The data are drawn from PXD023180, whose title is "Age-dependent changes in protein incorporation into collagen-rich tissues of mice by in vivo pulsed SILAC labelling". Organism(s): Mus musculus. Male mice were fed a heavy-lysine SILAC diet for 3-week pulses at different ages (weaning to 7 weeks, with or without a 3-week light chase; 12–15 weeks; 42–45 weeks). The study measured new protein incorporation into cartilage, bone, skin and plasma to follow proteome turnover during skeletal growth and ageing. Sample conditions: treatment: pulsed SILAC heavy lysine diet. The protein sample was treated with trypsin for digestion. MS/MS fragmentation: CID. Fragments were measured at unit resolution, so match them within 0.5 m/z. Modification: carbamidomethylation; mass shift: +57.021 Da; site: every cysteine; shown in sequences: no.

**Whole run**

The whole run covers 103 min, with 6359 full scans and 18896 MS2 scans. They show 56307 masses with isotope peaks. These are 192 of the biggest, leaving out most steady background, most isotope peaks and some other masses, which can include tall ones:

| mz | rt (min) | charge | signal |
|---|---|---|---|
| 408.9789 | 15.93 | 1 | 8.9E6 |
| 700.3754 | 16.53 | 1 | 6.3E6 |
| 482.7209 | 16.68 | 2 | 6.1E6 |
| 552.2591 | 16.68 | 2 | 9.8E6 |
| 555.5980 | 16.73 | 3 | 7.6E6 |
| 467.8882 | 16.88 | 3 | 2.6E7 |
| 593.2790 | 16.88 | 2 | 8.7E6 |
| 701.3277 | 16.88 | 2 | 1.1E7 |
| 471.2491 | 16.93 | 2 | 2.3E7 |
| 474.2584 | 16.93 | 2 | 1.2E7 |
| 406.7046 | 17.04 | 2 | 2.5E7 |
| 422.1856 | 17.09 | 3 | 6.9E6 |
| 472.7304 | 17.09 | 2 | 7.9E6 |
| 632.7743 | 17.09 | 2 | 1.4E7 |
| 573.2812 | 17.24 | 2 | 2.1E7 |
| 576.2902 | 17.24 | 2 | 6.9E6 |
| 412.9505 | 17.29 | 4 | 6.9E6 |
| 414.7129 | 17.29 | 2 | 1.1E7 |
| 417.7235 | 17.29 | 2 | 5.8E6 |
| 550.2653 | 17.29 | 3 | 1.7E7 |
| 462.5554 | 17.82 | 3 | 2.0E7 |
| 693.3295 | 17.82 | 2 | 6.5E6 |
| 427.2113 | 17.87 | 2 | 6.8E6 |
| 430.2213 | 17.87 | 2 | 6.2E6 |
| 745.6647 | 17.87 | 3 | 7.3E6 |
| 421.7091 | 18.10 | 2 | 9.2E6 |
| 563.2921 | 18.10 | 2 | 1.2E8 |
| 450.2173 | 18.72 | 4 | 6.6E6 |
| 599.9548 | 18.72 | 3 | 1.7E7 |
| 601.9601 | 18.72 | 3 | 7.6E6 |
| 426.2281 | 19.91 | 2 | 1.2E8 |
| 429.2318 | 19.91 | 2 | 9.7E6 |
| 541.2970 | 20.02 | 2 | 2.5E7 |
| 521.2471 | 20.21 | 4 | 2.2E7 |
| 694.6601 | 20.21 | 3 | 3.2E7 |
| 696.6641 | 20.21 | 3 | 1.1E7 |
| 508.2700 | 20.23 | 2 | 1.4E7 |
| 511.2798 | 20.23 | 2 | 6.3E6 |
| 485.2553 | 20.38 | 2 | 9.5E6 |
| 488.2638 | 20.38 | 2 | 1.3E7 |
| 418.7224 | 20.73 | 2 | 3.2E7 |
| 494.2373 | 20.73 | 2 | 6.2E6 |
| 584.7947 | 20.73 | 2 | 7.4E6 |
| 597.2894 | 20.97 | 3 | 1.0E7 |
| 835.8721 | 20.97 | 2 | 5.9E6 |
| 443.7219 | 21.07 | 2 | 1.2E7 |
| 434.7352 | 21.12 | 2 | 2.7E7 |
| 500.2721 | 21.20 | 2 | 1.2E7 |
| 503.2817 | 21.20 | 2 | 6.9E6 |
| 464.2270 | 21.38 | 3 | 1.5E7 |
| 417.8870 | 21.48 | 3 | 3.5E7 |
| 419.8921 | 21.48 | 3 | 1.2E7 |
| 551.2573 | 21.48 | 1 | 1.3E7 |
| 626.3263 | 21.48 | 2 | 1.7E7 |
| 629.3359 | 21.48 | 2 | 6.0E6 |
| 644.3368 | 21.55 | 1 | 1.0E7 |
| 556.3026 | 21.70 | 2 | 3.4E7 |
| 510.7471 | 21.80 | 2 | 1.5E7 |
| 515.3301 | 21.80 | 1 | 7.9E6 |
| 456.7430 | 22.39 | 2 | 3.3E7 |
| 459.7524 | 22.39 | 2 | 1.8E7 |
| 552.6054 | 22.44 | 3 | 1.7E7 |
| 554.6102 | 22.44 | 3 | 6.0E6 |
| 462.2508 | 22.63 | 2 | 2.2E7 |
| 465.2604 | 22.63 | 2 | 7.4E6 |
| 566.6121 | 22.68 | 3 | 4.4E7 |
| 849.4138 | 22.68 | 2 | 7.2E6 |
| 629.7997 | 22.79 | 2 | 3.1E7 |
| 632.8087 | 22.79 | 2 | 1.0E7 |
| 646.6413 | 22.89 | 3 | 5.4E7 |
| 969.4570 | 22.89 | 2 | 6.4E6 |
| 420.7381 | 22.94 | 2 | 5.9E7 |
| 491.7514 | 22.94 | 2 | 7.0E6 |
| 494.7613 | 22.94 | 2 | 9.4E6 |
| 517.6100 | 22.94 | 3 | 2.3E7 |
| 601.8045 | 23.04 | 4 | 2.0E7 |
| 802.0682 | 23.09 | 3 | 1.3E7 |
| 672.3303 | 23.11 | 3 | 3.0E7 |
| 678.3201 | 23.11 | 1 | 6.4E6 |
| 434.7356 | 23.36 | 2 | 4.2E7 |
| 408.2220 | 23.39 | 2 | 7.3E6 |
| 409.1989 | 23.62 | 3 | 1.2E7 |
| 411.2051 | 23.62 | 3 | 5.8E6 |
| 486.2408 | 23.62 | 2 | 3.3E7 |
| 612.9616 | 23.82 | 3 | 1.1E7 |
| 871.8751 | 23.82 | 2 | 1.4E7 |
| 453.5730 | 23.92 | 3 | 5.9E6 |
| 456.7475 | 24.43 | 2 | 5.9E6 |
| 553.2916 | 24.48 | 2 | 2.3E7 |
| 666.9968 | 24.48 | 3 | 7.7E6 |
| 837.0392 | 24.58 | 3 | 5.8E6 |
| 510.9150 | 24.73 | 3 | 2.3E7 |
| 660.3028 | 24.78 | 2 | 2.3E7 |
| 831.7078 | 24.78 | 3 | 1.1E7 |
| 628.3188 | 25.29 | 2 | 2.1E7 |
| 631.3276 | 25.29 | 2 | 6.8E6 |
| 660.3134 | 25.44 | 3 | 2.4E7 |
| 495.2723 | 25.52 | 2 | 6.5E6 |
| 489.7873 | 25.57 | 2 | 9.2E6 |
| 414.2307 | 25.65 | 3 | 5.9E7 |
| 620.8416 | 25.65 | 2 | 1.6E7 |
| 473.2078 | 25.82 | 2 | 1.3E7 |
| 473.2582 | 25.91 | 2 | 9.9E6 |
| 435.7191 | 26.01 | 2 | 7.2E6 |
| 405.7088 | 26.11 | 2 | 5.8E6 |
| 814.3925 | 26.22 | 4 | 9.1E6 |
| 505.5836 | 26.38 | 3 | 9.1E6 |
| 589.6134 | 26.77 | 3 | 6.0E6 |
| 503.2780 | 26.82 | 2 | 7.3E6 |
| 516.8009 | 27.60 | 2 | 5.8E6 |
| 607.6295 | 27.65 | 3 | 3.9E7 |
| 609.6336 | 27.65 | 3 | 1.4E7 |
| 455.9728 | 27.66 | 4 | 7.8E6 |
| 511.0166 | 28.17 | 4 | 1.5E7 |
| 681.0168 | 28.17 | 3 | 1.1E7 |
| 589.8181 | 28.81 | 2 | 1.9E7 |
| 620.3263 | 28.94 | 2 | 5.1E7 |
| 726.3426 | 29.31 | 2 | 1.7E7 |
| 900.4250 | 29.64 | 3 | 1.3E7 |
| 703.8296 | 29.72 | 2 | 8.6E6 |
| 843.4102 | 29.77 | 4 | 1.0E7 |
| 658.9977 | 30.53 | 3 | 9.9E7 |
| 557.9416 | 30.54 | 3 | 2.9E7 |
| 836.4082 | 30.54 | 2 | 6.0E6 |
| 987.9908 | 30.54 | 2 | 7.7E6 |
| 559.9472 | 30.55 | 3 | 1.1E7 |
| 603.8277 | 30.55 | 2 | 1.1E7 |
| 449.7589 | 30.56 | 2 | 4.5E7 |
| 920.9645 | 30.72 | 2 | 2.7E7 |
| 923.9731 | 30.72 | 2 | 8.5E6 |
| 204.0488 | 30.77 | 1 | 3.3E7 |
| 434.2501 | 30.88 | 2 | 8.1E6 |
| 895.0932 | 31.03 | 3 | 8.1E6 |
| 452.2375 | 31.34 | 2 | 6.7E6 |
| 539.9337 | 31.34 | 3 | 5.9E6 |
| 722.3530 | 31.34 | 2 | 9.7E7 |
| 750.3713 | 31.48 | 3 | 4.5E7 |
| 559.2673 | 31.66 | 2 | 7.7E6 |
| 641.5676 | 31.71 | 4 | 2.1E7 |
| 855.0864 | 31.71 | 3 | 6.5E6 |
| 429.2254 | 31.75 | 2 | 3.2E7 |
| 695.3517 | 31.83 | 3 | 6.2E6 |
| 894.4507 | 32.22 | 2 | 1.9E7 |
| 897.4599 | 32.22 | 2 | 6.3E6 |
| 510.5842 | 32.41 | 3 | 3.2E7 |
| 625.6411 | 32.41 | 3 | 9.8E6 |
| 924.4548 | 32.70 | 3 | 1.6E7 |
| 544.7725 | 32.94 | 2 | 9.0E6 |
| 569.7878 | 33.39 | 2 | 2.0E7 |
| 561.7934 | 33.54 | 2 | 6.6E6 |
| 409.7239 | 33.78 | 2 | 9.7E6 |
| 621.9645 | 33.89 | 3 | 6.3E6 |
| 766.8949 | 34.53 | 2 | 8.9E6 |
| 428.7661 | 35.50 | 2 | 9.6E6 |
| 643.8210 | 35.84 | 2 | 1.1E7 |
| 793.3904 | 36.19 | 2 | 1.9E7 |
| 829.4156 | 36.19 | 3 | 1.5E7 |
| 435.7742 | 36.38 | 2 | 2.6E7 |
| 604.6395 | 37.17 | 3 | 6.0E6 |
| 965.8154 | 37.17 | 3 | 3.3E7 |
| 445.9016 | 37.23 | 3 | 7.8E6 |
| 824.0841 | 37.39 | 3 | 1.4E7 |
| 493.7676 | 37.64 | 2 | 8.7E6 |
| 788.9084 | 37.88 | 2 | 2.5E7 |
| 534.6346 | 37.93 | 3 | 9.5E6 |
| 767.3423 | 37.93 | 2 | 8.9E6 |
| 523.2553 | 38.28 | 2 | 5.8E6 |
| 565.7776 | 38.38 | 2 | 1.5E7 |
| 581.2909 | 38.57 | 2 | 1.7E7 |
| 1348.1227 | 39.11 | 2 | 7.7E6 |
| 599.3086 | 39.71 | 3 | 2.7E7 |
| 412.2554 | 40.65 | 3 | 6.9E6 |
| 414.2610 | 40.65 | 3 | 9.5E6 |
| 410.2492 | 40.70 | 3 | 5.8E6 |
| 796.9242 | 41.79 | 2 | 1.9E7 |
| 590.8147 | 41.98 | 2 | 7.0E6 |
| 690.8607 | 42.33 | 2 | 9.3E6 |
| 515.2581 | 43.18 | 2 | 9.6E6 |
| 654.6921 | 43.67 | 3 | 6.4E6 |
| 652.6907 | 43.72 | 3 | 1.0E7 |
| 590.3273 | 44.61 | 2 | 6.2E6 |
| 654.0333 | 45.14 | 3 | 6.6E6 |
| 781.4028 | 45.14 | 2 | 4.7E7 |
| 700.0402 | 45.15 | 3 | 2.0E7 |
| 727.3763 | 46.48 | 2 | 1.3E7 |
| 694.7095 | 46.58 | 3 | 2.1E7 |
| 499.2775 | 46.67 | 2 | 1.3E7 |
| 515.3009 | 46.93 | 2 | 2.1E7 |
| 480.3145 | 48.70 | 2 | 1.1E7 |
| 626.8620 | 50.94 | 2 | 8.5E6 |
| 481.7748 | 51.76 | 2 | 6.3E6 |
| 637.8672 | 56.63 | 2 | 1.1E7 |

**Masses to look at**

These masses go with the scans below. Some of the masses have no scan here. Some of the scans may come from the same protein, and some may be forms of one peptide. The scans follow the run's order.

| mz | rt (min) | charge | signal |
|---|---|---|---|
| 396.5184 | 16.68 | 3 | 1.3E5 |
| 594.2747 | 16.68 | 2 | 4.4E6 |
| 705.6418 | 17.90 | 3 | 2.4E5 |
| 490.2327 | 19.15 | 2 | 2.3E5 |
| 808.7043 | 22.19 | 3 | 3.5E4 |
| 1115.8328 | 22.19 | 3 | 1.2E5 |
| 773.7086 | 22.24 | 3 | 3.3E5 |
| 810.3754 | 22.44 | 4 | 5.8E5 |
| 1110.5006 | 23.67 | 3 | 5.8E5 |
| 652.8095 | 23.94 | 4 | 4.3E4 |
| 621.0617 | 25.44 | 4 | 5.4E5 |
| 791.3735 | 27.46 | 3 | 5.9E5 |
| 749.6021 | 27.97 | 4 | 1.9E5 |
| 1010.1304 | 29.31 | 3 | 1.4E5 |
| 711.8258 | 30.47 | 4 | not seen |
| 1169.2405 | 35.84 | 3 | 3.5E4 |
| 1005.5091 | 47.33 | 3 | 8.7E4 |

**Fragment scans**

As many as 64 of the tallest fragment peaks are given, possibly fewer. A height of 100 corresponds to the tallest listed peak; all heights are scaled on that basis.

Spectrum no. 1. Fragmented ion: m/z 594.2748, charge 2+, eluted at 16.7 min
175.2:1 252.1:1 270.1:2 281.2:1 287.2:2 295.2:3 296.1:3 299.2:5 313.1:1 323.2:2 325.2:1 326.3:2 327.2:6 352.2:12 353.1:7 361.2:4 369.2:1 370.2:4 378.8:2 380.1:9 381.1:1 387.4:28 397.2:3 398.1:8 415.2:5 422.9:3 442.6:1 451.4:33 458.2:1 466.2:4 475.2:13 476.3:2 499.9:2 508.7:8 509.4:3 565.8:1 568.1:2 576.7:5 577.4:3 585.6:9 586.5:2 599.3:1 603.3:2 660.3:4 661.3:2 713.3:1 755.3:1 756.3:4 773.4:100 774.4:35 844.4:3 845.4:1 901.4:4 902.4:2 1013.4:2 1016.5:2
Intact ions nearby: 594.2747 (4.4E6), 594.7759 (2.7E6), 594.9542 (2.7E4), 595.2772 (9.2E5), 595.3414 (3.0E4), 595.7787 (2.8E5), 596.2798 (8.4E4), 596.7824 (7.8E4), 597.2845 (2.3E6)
Peptide: GNDGAP[Oxidation]GKNGER, probability 90%
Source protein: Collagen alpha-1(III) chain (Col3a1, P08121)
Fragment ions:
361.2	y3
475.2	y4
603.3	y5
660.3	y6
773.4	y7
387.4	y7++
844.4	y8
422.9	y8++
901.4	y9
451.4	y9++
508.7	y10++
415.2	b5
1013.4	b11
756.3	y7-NH3
327.2	b4-NH3
397.2	b5-H2O
398.1	b5-NH3
585.6	precursor-H2O++
476.3	y4 M+1
661.3	y6 M+1
774.4	y7 M+1
845.4	y8 M+1
902.4	y9 M+1

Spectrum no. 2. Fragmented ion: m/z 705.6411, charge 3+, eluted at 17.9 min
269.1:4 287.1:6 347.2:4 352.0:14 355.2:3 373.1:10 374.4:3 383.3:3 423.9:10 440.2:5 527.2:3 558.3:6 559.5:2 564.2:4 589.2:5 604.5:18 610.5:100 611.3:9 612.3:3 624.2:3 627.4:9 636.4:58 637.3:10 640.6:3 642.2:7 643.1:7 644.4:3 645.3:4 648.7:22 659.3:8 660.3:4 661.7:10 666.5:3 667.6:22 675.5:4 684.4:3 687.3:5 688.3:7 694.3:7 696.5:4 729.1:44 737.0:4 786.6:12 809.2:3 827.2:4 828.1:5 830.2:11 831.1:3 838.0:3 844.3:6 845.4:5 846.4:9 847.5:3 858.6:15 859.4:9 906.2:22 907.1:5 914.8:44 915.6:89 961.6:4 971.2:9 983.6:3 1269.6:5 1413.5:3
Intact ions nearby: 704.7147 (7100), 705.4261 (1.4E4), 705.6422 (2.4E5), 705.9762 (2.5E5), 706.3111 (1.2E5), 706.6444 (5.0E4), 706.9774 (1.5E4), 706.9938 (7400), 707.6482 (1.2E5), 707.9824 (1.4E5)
Peptide: DGNP[Oxidation]GSDGQPGRDGSP[Oxidation]GGKGDR, probability 75%
Source protein: Collagen alpha-1(III) chain (Col3a1, P08121), if the peptide is right
Fragment ions:
347.2	y3
589.2	y6
352.0	y7++
846.4	y9
423.9	y9++
961.6	y10
559.5	y11++
636.4	y13++
729.1	y15++
786.6	y16++
830.2	y17++
858.6	y18++
914.8	y19++
610.5	y19+++
648.7	y20+++
667.6	y21+++
287.1	b3
659.3	b7
844.3	b9
1269.6	b13
1413.5	b15
971.2	b21++
684.4	y7-H2O
627.4	y13-H2O++
906.2	y19-H2O++
604.5	y19-H2O+++
269.1	b3-H2O
440.2	b5-NH3
527.2	b6-NH3
827.2	b9-NH3
688.3	a8
661.7	y21-H2O+++ or y21-NH3+++
660.3	b7 M+1
847.5	y9 M+1

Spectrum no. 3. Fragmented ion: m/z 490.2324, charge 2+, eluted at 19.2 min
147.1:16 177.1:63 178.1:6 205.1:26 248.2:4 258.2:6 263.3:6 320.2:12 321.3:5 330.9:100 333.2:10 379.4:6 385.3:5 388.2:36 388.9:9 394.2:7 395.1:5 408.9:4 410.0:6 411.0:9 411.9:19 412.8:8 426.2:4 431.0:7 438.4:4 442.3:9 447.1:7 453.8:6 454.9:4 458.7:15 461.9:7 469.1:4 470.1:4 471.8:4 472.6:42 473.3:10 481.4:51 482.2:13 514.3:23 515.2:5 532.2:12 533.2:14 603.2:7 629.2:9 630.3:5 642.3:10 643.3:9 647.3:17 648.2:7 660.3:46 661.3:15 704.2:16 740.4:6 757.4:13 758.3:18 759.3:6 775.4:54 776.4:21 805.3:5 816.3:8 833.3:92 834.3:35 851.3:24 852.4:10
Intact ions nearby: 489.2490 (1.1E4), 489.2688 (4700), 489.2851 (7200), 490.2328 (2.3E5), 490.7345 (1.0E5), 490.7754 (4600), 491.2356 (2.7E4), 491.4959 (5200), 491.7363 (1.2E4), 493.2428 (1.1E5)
Peptide: GFDGRNGEK, probability 99%
Source protein: Collagen alpha-1(III) chain (Col3a1, P08121)
Fragment ions:
147.1	y1
333.2	y3
447.1	y4
603.2	y5
660.3	y6
330.9	y6++
775.4	y7
388.2	y7++
461.9	y8++
205.1	b2
320.2	b3
533.2	b5
647.3	b6
704.2	b7
833.3	b8
642.3	y6-H2O
757.4	y7-H2O
758.3	y7-NH3
629.2	b6-H2O
816.3	b8-NH3
177.1	a2
805.3	a8
481.4	precursor-H2O++
648.2	b6 M+1
661.3	y6 M+1
759.3	y7-NH3 M+1
776.4	y7 M+1
834.3	b8 M+1

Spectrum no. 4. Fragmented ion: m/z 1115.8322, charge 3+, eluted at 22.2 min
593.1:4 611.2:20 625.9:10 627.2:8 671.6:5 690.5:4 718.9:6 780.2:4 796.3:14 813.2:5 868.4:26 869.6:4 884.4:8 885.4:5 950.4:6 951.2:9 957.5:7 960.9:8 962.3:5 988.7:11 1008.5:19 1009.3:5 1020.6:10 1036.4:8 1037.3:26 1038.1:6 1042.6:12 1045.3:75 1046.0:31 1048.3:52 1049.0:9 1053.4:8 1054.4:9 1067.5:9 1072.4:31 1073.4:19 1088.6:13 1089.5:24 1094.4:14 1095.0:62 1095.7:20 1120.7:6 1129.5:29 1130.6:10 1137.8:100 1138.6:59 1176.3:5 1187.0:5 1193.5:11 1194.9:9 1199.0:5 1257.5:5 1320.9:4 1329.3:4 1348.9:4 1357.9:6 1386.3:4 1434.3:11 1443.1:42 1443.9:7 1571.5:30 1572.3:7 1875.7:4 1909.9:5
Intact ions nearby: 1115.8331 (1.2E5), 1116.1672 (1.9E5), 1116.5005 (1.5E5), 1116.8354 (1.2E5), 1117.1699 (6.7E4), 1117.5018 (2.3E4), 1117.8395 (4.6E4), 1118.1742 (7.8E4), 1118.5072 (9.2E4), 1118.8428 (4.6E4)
Peptide: GM[Oxidation]P[Oxidation]GSP[Oxidation]GGPGNDGKP[Oxidation]GPP[Oxidation]GSQGESGRPGP[Oxidation]P[Oxidation]GPSGPR, probability 25% / GM[Oxidation]P[Oxidation]GSP[Oxidation]GGPGNDGKP[Oxidation]GP[Oxidation]PGSQGESGRP[Oxidation]GPP[Oxidation]GPSGPR, probability 10%
Positional isomers that this scan does not fully resolve.
Source protein: Collagen alpha-1(III) chain (Col3a1, P08121), if the peptide is right
Fragment ions, taking the likeliest candidate:
796.3	y8
950.4	y10
625.9	y13++
690.5	y14++
718.9	y15++
988.7	y21++
1045.3	y22++
1137.8	y24++
1194.9	y25++
1329.3	y28++
1357.9	y29++
1386.3	y30++
1443.1	y31++
962.3	y31+++
1571.5	y34++
957.5	b11
1072.4	b12
1129.5	b13
1257.5	b14
1909.9	b21
1048.3	b23++
1120.7	b25++
1088.6	y11-H2O
1089.5	y11-NH3
1054.4	b12-H2O
1073.4	b12 M+1
1130.6	b13 M+1

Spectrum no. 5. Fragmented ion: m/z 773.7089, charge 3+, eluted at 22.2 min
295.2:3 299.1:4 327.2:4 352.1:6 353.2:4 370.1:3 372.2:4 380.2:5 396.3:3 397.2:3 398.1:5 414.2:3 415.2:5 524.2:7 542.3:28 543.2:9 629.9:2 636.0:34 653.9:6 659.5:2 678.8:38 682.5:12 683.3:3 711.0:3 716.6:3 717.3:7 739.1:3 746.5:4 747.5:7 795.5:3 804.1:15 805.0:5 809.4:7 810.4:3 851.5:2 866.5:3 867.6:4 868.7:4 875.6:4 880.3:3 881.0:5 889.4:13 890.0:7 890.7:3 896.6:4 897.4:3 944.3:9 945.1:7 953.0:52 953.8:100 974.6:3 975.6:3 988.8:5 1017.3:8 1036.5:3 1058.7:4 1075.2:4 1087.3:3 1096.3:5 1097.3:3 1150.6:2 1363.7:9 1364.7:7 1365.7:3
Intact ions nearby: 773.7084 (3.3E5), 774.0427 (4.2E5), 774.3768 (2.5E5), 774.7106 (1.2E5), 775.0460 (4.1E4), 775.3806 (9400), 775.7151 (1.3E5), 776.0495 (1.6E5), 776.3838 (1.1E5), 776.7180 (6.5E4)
Compared with scan 1, the neutral mass is about 1131.57 Da heavier. Shared peaks include scan 1's b5. Moved by the same mass, divided by the ion's charge: scan 1's y7++ to 953.0 (y21++ here), y8++ to 988.8 (y22++ here), y9++ to 1017.3 (y23++ here).
Peptide: GNDGAP[Oxidation]GKNGERGGP[Oxidation]GGPGLP[Oxidation]GPAGK, probability 70% / GNDGAP[Oxidation]GKNGERGGPGGP[Oxidation]GLP[Oxidation]GPAGK, probability 5%
Positional isomers that this scan does not fully resolve.
Source protein: Collagen alpha-1(III) chain (Col3a1, P08121), if the peptide is right
Fragment ions, taking the likeliest candidate:
372.2	y4
542.3	y6
866.5	y10
1036.5	y12
1150.6	y14
804.1	y18++
896.6	y20++
953.0	y21++
636.0	y21+++
988.8	y22++
1017.3	y23++
678.8	y23+++
415.2	b5
889.4	b20++
974.6	b22++
682.5	b23+++
1058.7	b24++
398.1	b5-NH3
944.3	y21-H2O++ or y21-NH3++
543.2	y6 M+1

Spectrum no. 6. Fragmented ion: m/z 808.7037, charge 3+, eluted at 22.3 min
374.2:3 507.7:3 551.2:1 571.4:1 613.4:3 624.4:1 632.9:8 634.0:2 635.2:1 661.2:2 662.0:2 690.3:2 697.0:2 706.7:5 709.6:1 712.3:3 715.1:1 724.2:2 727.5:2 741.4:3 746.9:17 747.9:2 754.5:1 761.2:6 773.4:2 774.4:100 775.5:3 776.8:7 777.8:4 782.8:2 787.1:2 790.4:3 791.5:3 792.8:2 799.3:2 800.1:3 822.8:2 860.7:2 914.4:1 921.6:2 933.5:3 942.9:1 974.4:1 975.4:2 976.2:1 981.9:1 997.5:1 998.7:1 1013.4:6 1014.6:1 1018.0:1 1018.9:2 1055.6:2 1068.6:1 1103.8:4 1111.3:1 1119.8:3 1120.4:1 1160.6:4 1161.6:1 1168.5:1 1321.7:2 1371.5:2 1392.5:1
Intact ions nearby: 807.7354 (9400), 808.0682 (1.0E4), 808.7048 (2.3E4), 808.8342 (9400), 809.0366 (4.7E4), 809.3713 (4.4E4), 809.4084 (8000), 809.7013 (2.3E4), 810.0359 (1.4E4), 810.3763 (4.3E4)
Peptide: not identified

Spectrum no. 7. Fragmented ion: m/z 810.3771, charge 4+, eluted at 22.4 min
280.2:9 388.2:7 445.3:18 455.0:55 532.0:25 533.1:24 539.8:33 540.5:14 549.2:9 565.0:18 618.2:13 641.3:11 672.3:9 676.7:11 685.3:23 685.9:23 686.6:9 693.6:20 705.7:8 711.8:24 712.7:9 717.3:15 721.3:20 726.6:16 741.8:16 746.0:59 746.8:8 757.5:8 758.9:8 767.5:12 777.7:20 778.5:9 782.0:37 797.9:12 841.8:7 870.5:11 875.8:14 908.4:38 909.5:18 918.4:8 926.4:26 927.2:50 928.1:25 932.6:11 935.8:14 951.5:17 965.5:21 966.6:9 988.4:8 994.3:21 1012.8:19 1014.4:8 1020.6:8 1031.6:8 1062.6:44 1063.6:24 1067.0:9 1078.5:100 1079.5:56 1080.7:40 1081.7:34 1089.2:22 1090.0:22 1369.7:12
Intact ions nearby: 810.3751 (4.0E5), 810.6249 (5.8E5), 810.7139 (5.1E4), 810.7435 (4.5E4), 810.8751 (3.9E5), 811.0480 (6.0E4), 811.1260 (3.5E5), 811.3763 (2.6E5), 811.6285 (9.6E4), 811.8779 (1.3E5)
Peptide: DGSP[Oxidation]GGKGDRGENGSP[Oxidation]GAP[Oxidation]GAPGHP[Oxidation]GPP[Oxidation]GPVGPSGK, probability 55% / DGSP[Oxidation]GGKGDRGENGSP[Oxidation]GAP[Oxidation]GAPGHP[Oxidation]GP[Oxidation]PGPVGPSGK, probability 5%
Positional isomers that this scan does not fully resolve.
Source protein: Collagen alpha-1(III) chain (Col3a1, P08121), if the peptide is right
Fragment ions, taking the likeliest candidate:
388.2	y4
445.3	y5
641.3	y7
908.4	y10
455.0	y10++
965.5	y11
1078.5	y12
539.8	y12++
1369.7	y15
672.3	b8
935.8	b21++
758.9	b25+++
1031.6	b35+++
618.2	y21+++ or b21-H2O+++
721.3	b24+++ or y16++
1012.8	b23++ or b34+++
909.5	y10 M+1
966.6	y11 M+1
1079.5	y12 M+1

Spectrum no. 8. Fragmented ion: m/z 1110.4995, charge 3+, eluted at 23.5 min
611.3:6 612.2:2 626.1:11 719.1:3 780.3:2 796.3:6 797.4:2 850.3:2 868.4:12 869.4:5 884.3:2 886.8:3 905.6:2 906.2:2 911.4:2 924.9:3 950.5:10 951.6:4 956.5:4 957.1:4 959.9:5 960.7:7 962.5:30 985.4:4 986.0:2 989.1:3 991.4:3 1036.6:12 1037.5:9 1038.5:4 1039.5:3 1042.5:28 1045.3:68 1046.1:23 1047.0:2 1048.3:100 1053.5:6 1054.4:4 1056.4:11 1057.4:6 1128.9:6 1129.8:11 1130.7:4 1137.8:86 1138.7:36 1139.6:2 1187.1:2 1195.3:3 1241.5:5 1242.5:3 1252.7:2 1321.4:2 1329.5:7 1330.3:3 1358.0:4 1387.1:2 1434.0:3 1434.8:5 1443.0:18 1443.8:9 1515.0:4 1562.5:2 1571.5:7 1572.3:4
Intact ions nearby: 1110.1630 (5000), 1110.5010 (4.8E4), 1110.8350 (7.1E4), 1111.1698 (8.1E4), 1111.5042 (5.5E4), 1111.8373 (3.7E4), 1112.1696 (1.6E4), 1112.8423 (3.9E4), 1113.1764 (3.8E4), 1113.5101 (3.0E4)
Peptide: GMP[Oxidation]GSP[Oxidation]GGPGNDGKP[Oxidation]GPP[Oxidation]GSQGESGRPGP[Oxidation]P[Oxidation]GPSGPR, probability 35%
Source protein: Collagen alpha-1(III) chain (Col3a1, P08121), if the peptide is right
Fragment ions:
796.3	y8
950.5	y10
626.1	y13++
911.4	y19++
959.9	y20++
1045.3	y22++
1137.8	y24++
1195.3	y25++
1443.0	y31++
962.5	y31+++
1515.0	y33++
1571.5	y34++
1056.4	b12
1241.5	b14
797.4	y8 M+1
951.6	y10 M+1
1057.4	b12 M+1
1242.5	b14 M+1

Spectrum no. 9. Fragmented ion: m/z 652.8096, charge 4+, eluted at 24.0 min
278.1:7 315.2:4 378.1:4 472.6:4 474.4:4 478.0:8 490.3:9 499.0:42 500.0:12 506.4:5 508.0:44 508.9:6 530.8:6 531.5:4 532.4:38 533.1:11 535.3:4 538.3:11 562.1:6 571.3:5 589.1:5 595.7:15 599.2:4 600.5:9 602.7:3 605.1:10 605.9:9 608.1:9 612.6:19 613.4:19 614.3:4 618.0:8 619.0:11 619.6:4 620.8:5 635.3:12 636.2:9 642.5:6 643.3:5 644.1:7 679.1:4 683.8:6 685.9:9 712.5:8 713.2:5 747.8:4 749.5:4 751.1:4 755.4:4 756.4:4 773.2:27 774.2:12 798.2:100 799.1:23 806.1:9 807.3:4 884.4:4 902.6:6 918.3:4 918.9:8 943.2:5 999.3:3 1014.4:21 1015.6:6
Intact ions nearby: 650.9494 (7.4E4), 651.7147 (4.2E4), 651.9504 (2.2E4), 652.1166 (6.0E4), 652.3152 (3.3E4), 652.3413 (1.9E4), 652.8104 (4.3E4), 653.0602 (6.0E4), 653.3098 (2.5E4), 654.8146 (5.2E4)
Peptide: GDRGENGSP[Oxidation]GAPGAP[Oxidation]GHP[Oxidation]GPPGPVGPSGK, probability 10% / GDRGENGSP[Oxidation]GAPGAP[Oxidation]GHPGPP[Oxidation]GPVGPSGK, probability 10% / GDRGENGSP[Oxidation]GAP[Oxidation]GAPGHP[Oxidation]GPPGPVGPSGK, probability 5% / GDRGENGSP[Oxidation]GAP[Oxidation]GAPGHPGPP[Oxidation]GPVGPSGK, probability 5%
Positional isomers that this scan does not fully resolve.
Source protein: Collagen alpha-1(III) chain (Col3a1, P08121), if the peptide is right
Fragment ions, taking the likeliest candidate:
600.5	y13++
749.5	y17++
798.2	y18++
532.4	y18+++
612.6	y21+++
773.2	b8
1014.4	b11
508.0	b11++
774.2	b8 M+1
1015.6	b11 M+1

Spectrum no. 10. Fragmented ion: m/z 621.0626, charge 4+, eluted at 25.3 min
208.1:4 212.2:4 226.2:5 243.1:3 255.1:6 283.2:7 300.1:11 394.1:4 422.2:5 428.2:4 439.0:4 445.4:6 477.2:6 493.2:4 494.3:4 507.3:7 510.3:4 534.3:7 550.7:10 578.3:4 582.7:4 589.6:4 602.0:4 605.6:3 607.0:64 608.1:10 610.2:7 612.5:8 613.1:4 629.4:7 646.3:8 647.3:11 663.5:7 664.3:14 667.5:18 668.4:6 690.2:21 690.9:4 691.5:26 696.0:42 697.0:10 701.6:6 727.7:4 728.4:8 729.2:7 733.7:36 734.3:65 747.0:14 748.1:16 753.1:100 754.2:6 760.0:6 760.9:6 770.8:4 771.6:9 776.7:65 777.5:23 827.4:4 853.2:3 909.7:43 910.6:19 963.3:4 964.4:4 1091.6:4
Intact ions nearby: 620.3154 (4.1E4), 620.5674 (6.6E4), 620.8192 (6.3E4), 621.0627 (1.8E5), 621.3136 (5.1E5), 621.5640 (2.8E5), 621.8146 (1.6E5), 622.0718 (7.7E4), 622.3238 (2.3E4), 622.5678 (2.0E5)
Peptide: GPAGPNGIP[Oxidation]GEKGPP[Oxidation]GERGGP[Oxidation]GPAGPR, probability 45% / GPAGPNGIP[Oxidation]GEKGP[Oxidation]P[Oxidation]GERGGPGPAGPR, probability 15%
Positional isomers that this scan does not fully resolve.
Source protein: Collagen alpha-1(III) chain (Col3a1, P08121), if the peptide is right
Fragment ions, taking the likeliest candidate:
696.0	y15++
760.0	y16++
853.2	y18++
909.7	y19++
607.0	y19+++
733.7	y23+++
753.1	y24+++
776.7	y25+++
226.2	b3
283.2	b4
664.3	b8
1091.6	b12
747.0	y24-H2O+++
208.1	b3-H2O
477.2	b6-NH3
647.3	b8-NH3
667.5	y7 or y14++

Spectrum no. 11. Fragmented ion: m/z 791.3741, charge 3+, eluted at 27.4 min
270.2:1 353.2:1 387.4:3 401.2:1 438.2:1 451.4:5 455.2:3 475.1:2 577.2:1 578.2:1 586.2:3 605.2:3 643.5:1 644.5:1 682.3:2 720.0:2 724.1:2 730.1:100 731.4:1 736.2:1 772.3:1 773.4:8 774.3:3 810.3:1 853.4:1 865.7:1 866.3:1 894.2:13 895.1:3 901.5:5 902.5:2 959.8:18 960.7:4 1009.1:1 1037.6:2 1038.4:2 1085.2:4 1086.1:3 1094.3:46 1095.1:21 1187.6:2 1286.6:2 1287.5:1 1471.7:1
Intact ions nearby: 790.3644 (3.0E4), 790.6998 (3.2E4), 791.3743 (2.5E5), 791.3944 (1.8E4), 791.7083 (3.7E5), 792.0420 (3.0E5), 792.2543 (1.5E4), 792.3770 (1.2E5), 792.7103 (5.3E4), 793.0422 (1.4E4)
Peptide: GQP[Oxidation]GVMGFP[Oxidation]GPKGNDGAP[Oxidation]GKNGER, probability 35%
Source protein: Collagen alpha-1(III) chain (Col3a1, P08121), if the peptide is right
Fragment ions:
387.4	y7++
901.5	y9
451.4	y9++
1187.6	y12
894.2	y18++
959.8	y19++
1037.6	y21++
1094.3	y22++
730.1	y22+++
455.2	b5
586.2	b6
1471.7	b15
1085.2	y22-H2O++
902.5	y9 M+1

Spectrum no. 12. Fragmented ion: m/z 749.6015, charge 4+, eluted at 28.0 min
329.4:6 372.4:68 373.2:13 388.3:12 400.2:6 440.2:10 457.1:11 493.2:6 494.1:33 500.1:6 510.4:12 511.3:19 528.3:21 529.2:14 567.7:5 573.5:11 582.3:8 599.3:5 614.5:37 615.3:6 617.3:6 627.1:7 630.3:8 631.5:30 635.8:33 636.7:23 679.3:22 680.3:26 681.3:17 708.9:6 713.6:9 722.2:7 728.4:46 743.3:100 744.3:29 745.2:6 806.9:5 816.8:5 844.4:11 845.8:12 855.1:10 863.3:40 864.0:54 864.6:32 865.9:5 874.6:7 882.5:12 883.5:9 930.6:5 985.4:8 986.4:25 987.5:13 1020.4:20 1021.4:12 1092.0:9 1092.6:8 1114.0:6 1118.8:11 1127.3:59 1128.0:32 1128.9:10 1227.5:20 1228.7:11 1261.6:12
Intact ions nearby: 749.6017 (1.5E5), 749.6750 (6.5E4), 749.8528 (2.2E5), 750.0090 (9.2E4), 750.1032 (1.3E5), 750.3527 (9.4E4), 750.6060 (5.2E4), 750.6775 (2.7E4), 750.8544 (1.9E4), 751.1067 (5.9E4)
Peptide: NGEKGETGAP[Oxidation]GLKGENGLP[Oxidation]GDNGAP[Oxidation]GPM[Oxidation]GPR, probability 20% / NGEKGETGAP[Oxidation]GLKGENGLP[Oxidation]GDNGAP[Oxidation]GP[Oxidation]MGPR, probability 10%
Positional isomers that this scan does not fully resolve.
Source protein: Collagen alpha-1(III) chain (Col3a1, P08121), if the peptide is right
Fragment ions, taking the likeliest candidate:
329.4	y3
573.5	y5
630.3	y6
743.3	y7
372.4	y7++
985.4	y10
493.2	y10++
635.8	y13++
1020.4	y21++
680.3	y21+++
615.3	b6
844.4	b9
806.9	b17++
863.3	b18++
1092.0	b23++
728.4	b23+++
1127.3	b24++
986.4	a11
1227.5	a13
744.3	y7 M+1

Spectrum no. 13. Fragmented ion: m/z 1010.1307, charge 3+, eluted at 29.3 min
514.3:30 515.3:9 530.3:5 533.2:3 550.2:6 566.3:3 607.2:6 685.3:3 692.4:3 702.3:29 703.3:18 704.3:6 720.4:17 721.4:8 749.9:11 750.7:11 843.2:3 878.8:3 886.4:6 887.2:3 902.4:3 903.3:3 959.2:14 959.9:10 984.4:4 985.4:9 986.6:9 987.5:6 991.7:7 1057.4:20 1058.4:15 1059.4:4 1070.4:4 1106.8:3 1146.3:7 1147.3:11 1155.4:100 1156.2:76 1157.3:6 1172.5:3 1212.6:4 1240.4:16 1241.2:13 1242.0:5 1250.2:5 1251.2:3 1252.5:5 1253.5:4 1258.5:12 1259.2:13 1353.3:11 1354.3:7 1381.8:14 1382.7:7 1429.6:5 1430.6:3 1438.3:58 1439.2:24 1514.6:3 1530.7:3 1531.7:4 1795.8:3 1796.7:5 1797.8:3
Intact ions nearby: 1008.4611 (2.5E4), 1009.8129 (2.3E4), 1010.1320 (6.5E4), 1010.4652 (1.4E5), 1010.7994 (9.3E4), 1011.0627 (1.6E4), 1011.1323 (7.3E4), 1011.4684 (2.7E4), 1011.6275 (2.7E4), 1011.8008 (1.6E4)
Peptide: GPP[Oxidation]GPQGLPGQP[Oxidation]GTAGEP[Oxidation]GRDGNPGSDGQP[Oxidation]GR, probability 15% / GPP[Oxidation]GPQGLPGQP[Oxidation]GTAGEP[Oxidation]GRDGNP[Oxidation]GSDGQPGR, probability 10% / GP[Oxidation]PGPQGLPGQP[Oxidation]GTAGEP[Oxidation]GRDGNPGSDGQP[Oxidation]GR, probability 10% / GP[Oxidation]PGPQGLPGQP[Oxidation]GTAGEP[Oxidation]GRDGNP[Oxidation]GSDGQPGR, probability 5%
Positional isomers that this scan does not fully resolve.
Source protein: Collagen alpha-1(III) chain (Col3a1, P08121), if the peptide is right
Fragment ions, taking the likeliest candidate:
530.3	y5
886.4	y9
1057.4	y11
749.9	y15++
843.2	y17++
1106.8	y23++
1155.4	y24++
1240.4	y26++
959.2	y30+++
550.2	b6
607.2	b7
720.4	b8
1530.7	b17
1250.2	b27++
533.2	b6-NH3
702.3	b8-H2O
984.4	b11-H2O
985.4	b11-NH3 or y31-H2O+++
721.4	b8 M+1
887.2	y9 M+1
1058.4	y11 M+1

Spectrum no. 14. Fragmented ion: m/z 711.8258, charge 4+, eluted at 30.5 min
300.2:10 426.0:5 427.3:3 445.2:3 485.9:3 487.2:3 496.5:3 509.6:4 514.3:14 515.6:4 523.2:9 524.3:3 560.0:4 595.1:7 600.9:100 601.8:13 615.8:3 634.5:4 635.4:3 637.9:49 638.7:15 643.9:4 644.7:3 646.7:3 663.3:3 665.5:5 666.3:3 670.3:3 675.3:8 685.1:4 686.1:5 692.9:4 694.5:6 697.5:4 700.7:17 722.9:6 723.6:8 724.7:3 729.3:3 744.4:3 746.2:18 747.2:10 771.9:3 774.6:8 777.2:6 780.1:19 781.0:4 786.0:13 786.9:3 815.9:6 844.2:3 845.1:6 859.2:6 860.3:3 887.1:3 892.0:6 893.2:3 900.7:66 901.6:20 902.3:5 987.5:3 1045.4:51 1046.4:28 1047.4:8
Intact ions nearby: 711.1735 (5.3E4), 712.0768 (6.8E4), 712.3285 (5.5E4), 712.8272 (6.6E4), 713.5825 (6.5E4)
Peptide: GEDGKDGSP[Oxidation]GEP[Oxidation]GANGLP[Oxidation]GAAGERGPSGFR, probability 35%
Source protein: Collagen alpha-1(III) chain (Col3a1, P08121), if the peptide is right
Fragment ions:
637.9	y13++
722.9	y15++
780.1	y16++
900.7	y19++
600.9	y19+++
746.2	b8
859.2	b9
1045.4	b11
523.2	b11++
700.7	b15++
786.0	b17++
514.3	y16-H2O+++ or b11-H2O++
747.2	b8 M+1
860.3	b9 M+1
1046.4	b11 M+1

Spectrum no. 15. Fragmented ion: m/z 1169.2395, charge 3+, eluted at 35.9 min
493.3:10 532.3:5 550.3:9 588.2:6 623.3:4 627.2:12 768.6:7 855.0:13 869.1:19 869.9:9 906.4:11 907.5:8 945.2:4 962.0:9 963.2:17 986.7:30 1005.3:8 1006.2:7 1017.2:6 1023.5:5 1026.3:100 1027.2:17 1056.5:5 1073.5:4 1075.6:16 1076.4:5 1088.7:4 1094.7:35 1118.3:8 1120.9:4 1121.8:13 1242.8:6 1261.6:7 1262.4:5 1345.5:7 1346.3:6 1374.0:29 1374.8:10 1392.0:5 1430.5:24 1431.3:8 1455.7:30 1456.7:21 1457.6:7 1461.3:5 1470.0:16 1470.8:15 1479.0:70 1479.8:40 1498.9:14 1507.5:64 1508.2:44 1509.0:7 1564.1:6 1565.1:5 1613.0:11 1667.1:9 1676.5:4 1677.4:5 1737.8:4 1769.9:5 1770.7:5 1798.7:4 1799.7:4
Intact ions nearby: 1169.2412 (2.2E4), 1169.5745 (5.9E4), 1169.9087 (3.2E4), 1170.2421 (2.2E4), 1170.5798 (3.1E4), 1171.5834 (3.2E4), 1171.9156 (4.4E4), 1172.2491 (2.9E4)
Peptide: GPAGPIGPP[Oxidation]GPAGQP[Oxidation]GDKGEGGSP[Oxidation]GLP[Oxidation]GIAGPRGGP[Oxidation]GER, probability 35%
Source protein: Collagen alpha-1(III) chain (Col3a1, P08121), if the peptide is right
Fragment ions:
588.2	y6
627.2	y13++
768.6	y16++
869.1	y19++
962.0	y21++
1026.3	y22++
1345.5	y29++
1374.0	y30++
1430.5	y31++
1479.0	y32++
1507.5	y33++
1005.3	y33+++
1564.1	y34++
1094.7	y36+++
1676.5	y37++
493.3	b6
550.3	b7
1455.7	b17
1769.9	b20
1017.2	y22-H2O++
532.3	b7-H2O
1470.0	y32-H2O++ or y32-NH3++
1508.2	b35-H2O++ or b35-NH3++
1456.7	b17 M+1
1770.7	b20 M+1

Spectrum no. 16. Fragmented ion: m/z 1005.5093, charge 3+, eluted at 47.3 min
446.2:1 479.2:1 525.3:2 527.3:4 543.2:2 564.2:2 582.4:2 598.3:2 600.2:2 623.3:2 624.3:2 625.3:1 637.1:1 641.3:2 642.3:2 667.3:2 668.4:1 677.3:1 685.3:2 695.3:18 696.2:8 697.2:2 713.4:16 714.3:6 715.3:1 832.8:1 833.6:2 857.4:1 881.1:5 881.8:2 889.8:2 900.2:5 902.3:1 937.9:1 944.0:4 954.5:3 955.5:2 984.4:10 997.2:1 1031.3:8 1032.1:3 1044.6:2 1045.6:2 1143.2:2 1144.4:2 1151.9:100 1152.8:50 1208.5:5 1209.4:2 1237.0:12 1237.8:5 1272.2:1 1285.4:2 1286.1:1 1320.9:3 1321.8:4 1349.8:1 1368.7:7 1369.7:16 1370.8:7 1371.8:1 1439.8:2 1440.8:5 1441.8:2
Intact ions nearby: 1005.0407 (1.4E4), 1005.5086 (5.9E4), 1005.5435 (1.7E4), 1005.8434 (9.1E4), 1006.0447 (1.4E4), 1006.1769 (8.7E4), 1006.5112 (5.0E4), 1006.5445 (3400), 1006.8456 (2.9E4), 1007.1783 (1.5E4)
Peptide: GEMGPAGIP[Oxidation]GAP[Oxidation]GLIGARGPP[Oxidation]GPAGTNGIP[Oxidation]GTR, probability 35%
Source protein: Collagen alpha-1(III) chain (Col3a1, P08121), if the peptide is right
Fragment ions:
1031.3	y22++
1151.9	y25++
1237.0	y27++
1320.9	y29++
600.2	b7
713.4	b8
954.5	b11
1237.8	b14
525.3	b6-H2O
695.3	b8-H2O or b16-H2O++
714.3	b8 M+1
955.5	b11 M+1

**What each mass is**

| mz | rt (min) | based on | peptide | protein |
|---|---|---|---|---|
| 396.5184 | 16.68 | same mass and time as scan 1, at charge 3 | GNDGAP[Oxidation]GKNGER | Col3a1 |
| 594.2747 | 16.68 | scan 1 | GNDGAP[Oxidation]GKNGER | Col3a1 |
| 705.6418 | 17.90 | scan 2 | DGNP[Oxidation]GSDGQPGRDGSP[Oxidation]GGKGDR (uncertain) | Col3a1, if the peptide is right |
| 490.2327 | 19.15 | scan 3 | GFDGRNGEK | Col3a1 |
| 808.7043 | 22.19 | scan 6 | no label | - |
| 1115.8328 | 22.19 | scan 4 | GM[Oxidation]P[Oxidation]GSP[Oxidation]GGPGNDGKP[Oxidation]GPP[Oxidation]GSQGESGRPGP[Oxidation]P[Oxidation]GPSGPR (only a guess) | Col3a1, if the peptide is right |
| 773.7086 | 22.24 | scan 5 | GNDGAP[Oxidation]GKNGERGGP[Oxidation]GGPGLP[Oxidation]GPAGK (uncertain) | Col3a1, if the peptide is right |
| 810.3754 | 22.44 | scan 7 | DGSP[Oxidation]GGKGDRGENGSP[Oxidation]GAP[Oxidation]GAPGHP[Oxidation]GPP[Oxidation]GPVGPSGK (uncertain) | Col3a1, if the peptide is right |
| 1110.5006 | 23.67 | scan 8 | GMP[Oxidation]GSP[Oxidation]GGPGNDGKP[Oxidation]GPP[Oxidation]GSQGESGRPGP[Oxidation]P[Oxidation]GPSGPR (only a guess) | Col3a1, if the peptide is right |
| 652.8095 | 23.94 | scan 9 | GDRGENGSP[Oxidation]GAPGAP[Oxidation]GHP[Oxidation]GPPGPVGPSGK (only a guess) | Col3a1, if the peptide is right |
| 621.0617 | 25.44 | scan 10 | GPAGPNGIP[Oxidation]GEKGPP[Oxidation]GERGGP[Oxidation]GPAGPR (only a guess) | Col3a1, if the peptide is right |
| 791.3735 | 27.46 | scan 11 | GQP[Oxidation]GVMGFP[Oxidation]GPKGNDGAP[Oxidation]GKNGER (only a guess) | Col3a1, if the peptide is right |
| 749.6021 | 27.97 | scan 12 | NGEKGETGAP[Oxidation]GLKGENGLP[Oxidation]GDNGAP[Oxidation]GPM[Oxidation]GPR (only a guess) | Col3a1, if the peptide is right |
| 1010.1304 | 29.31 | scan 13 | GPP[Oxidation]GPQGLPGQP[Oxidation]GTAGEP[Oxidation]GRDGNPGSDGQP[Oxidation]GR (only a guess) | Col3a1, if the peptide is right |
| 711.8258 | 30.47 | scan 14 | GEDGKDGSP[Oxidation]GEP[Oxidation]GANGLP[Oxidation]GAAGERGPSGFR (only a guess) | Col3a1, if the peptide is right |
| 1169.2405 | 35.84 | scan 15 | GPAGPIGPP[Oxidation]GPAGQP[Oxidation]GDKGEGGSP[Oxidation]GLP[Oxidation]GIAGPRGGP[Oxidation]GER (only a guess) | Col3a1, if the peptide is right |
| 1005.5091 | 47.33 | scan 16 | GEMGPAGIP[Oxidation]GAP[Oxidation]GLIGARGPP[Oxidation]GPAGTNGIP[Oxidation]GTR (only a guess) | Col3a1, if the peptide is right |

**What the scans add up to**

- Scans 1 and 3: 2 peptides of Collagen alpha-1(III) chain (Col3a1, P08121). These scans cover residues 266-274 and 584-595 of its 1464 residues. Scans 2, 4, 5, 7, 8, 9, 10, 11, 12, 13, 14, 15 and 16 may belong here too.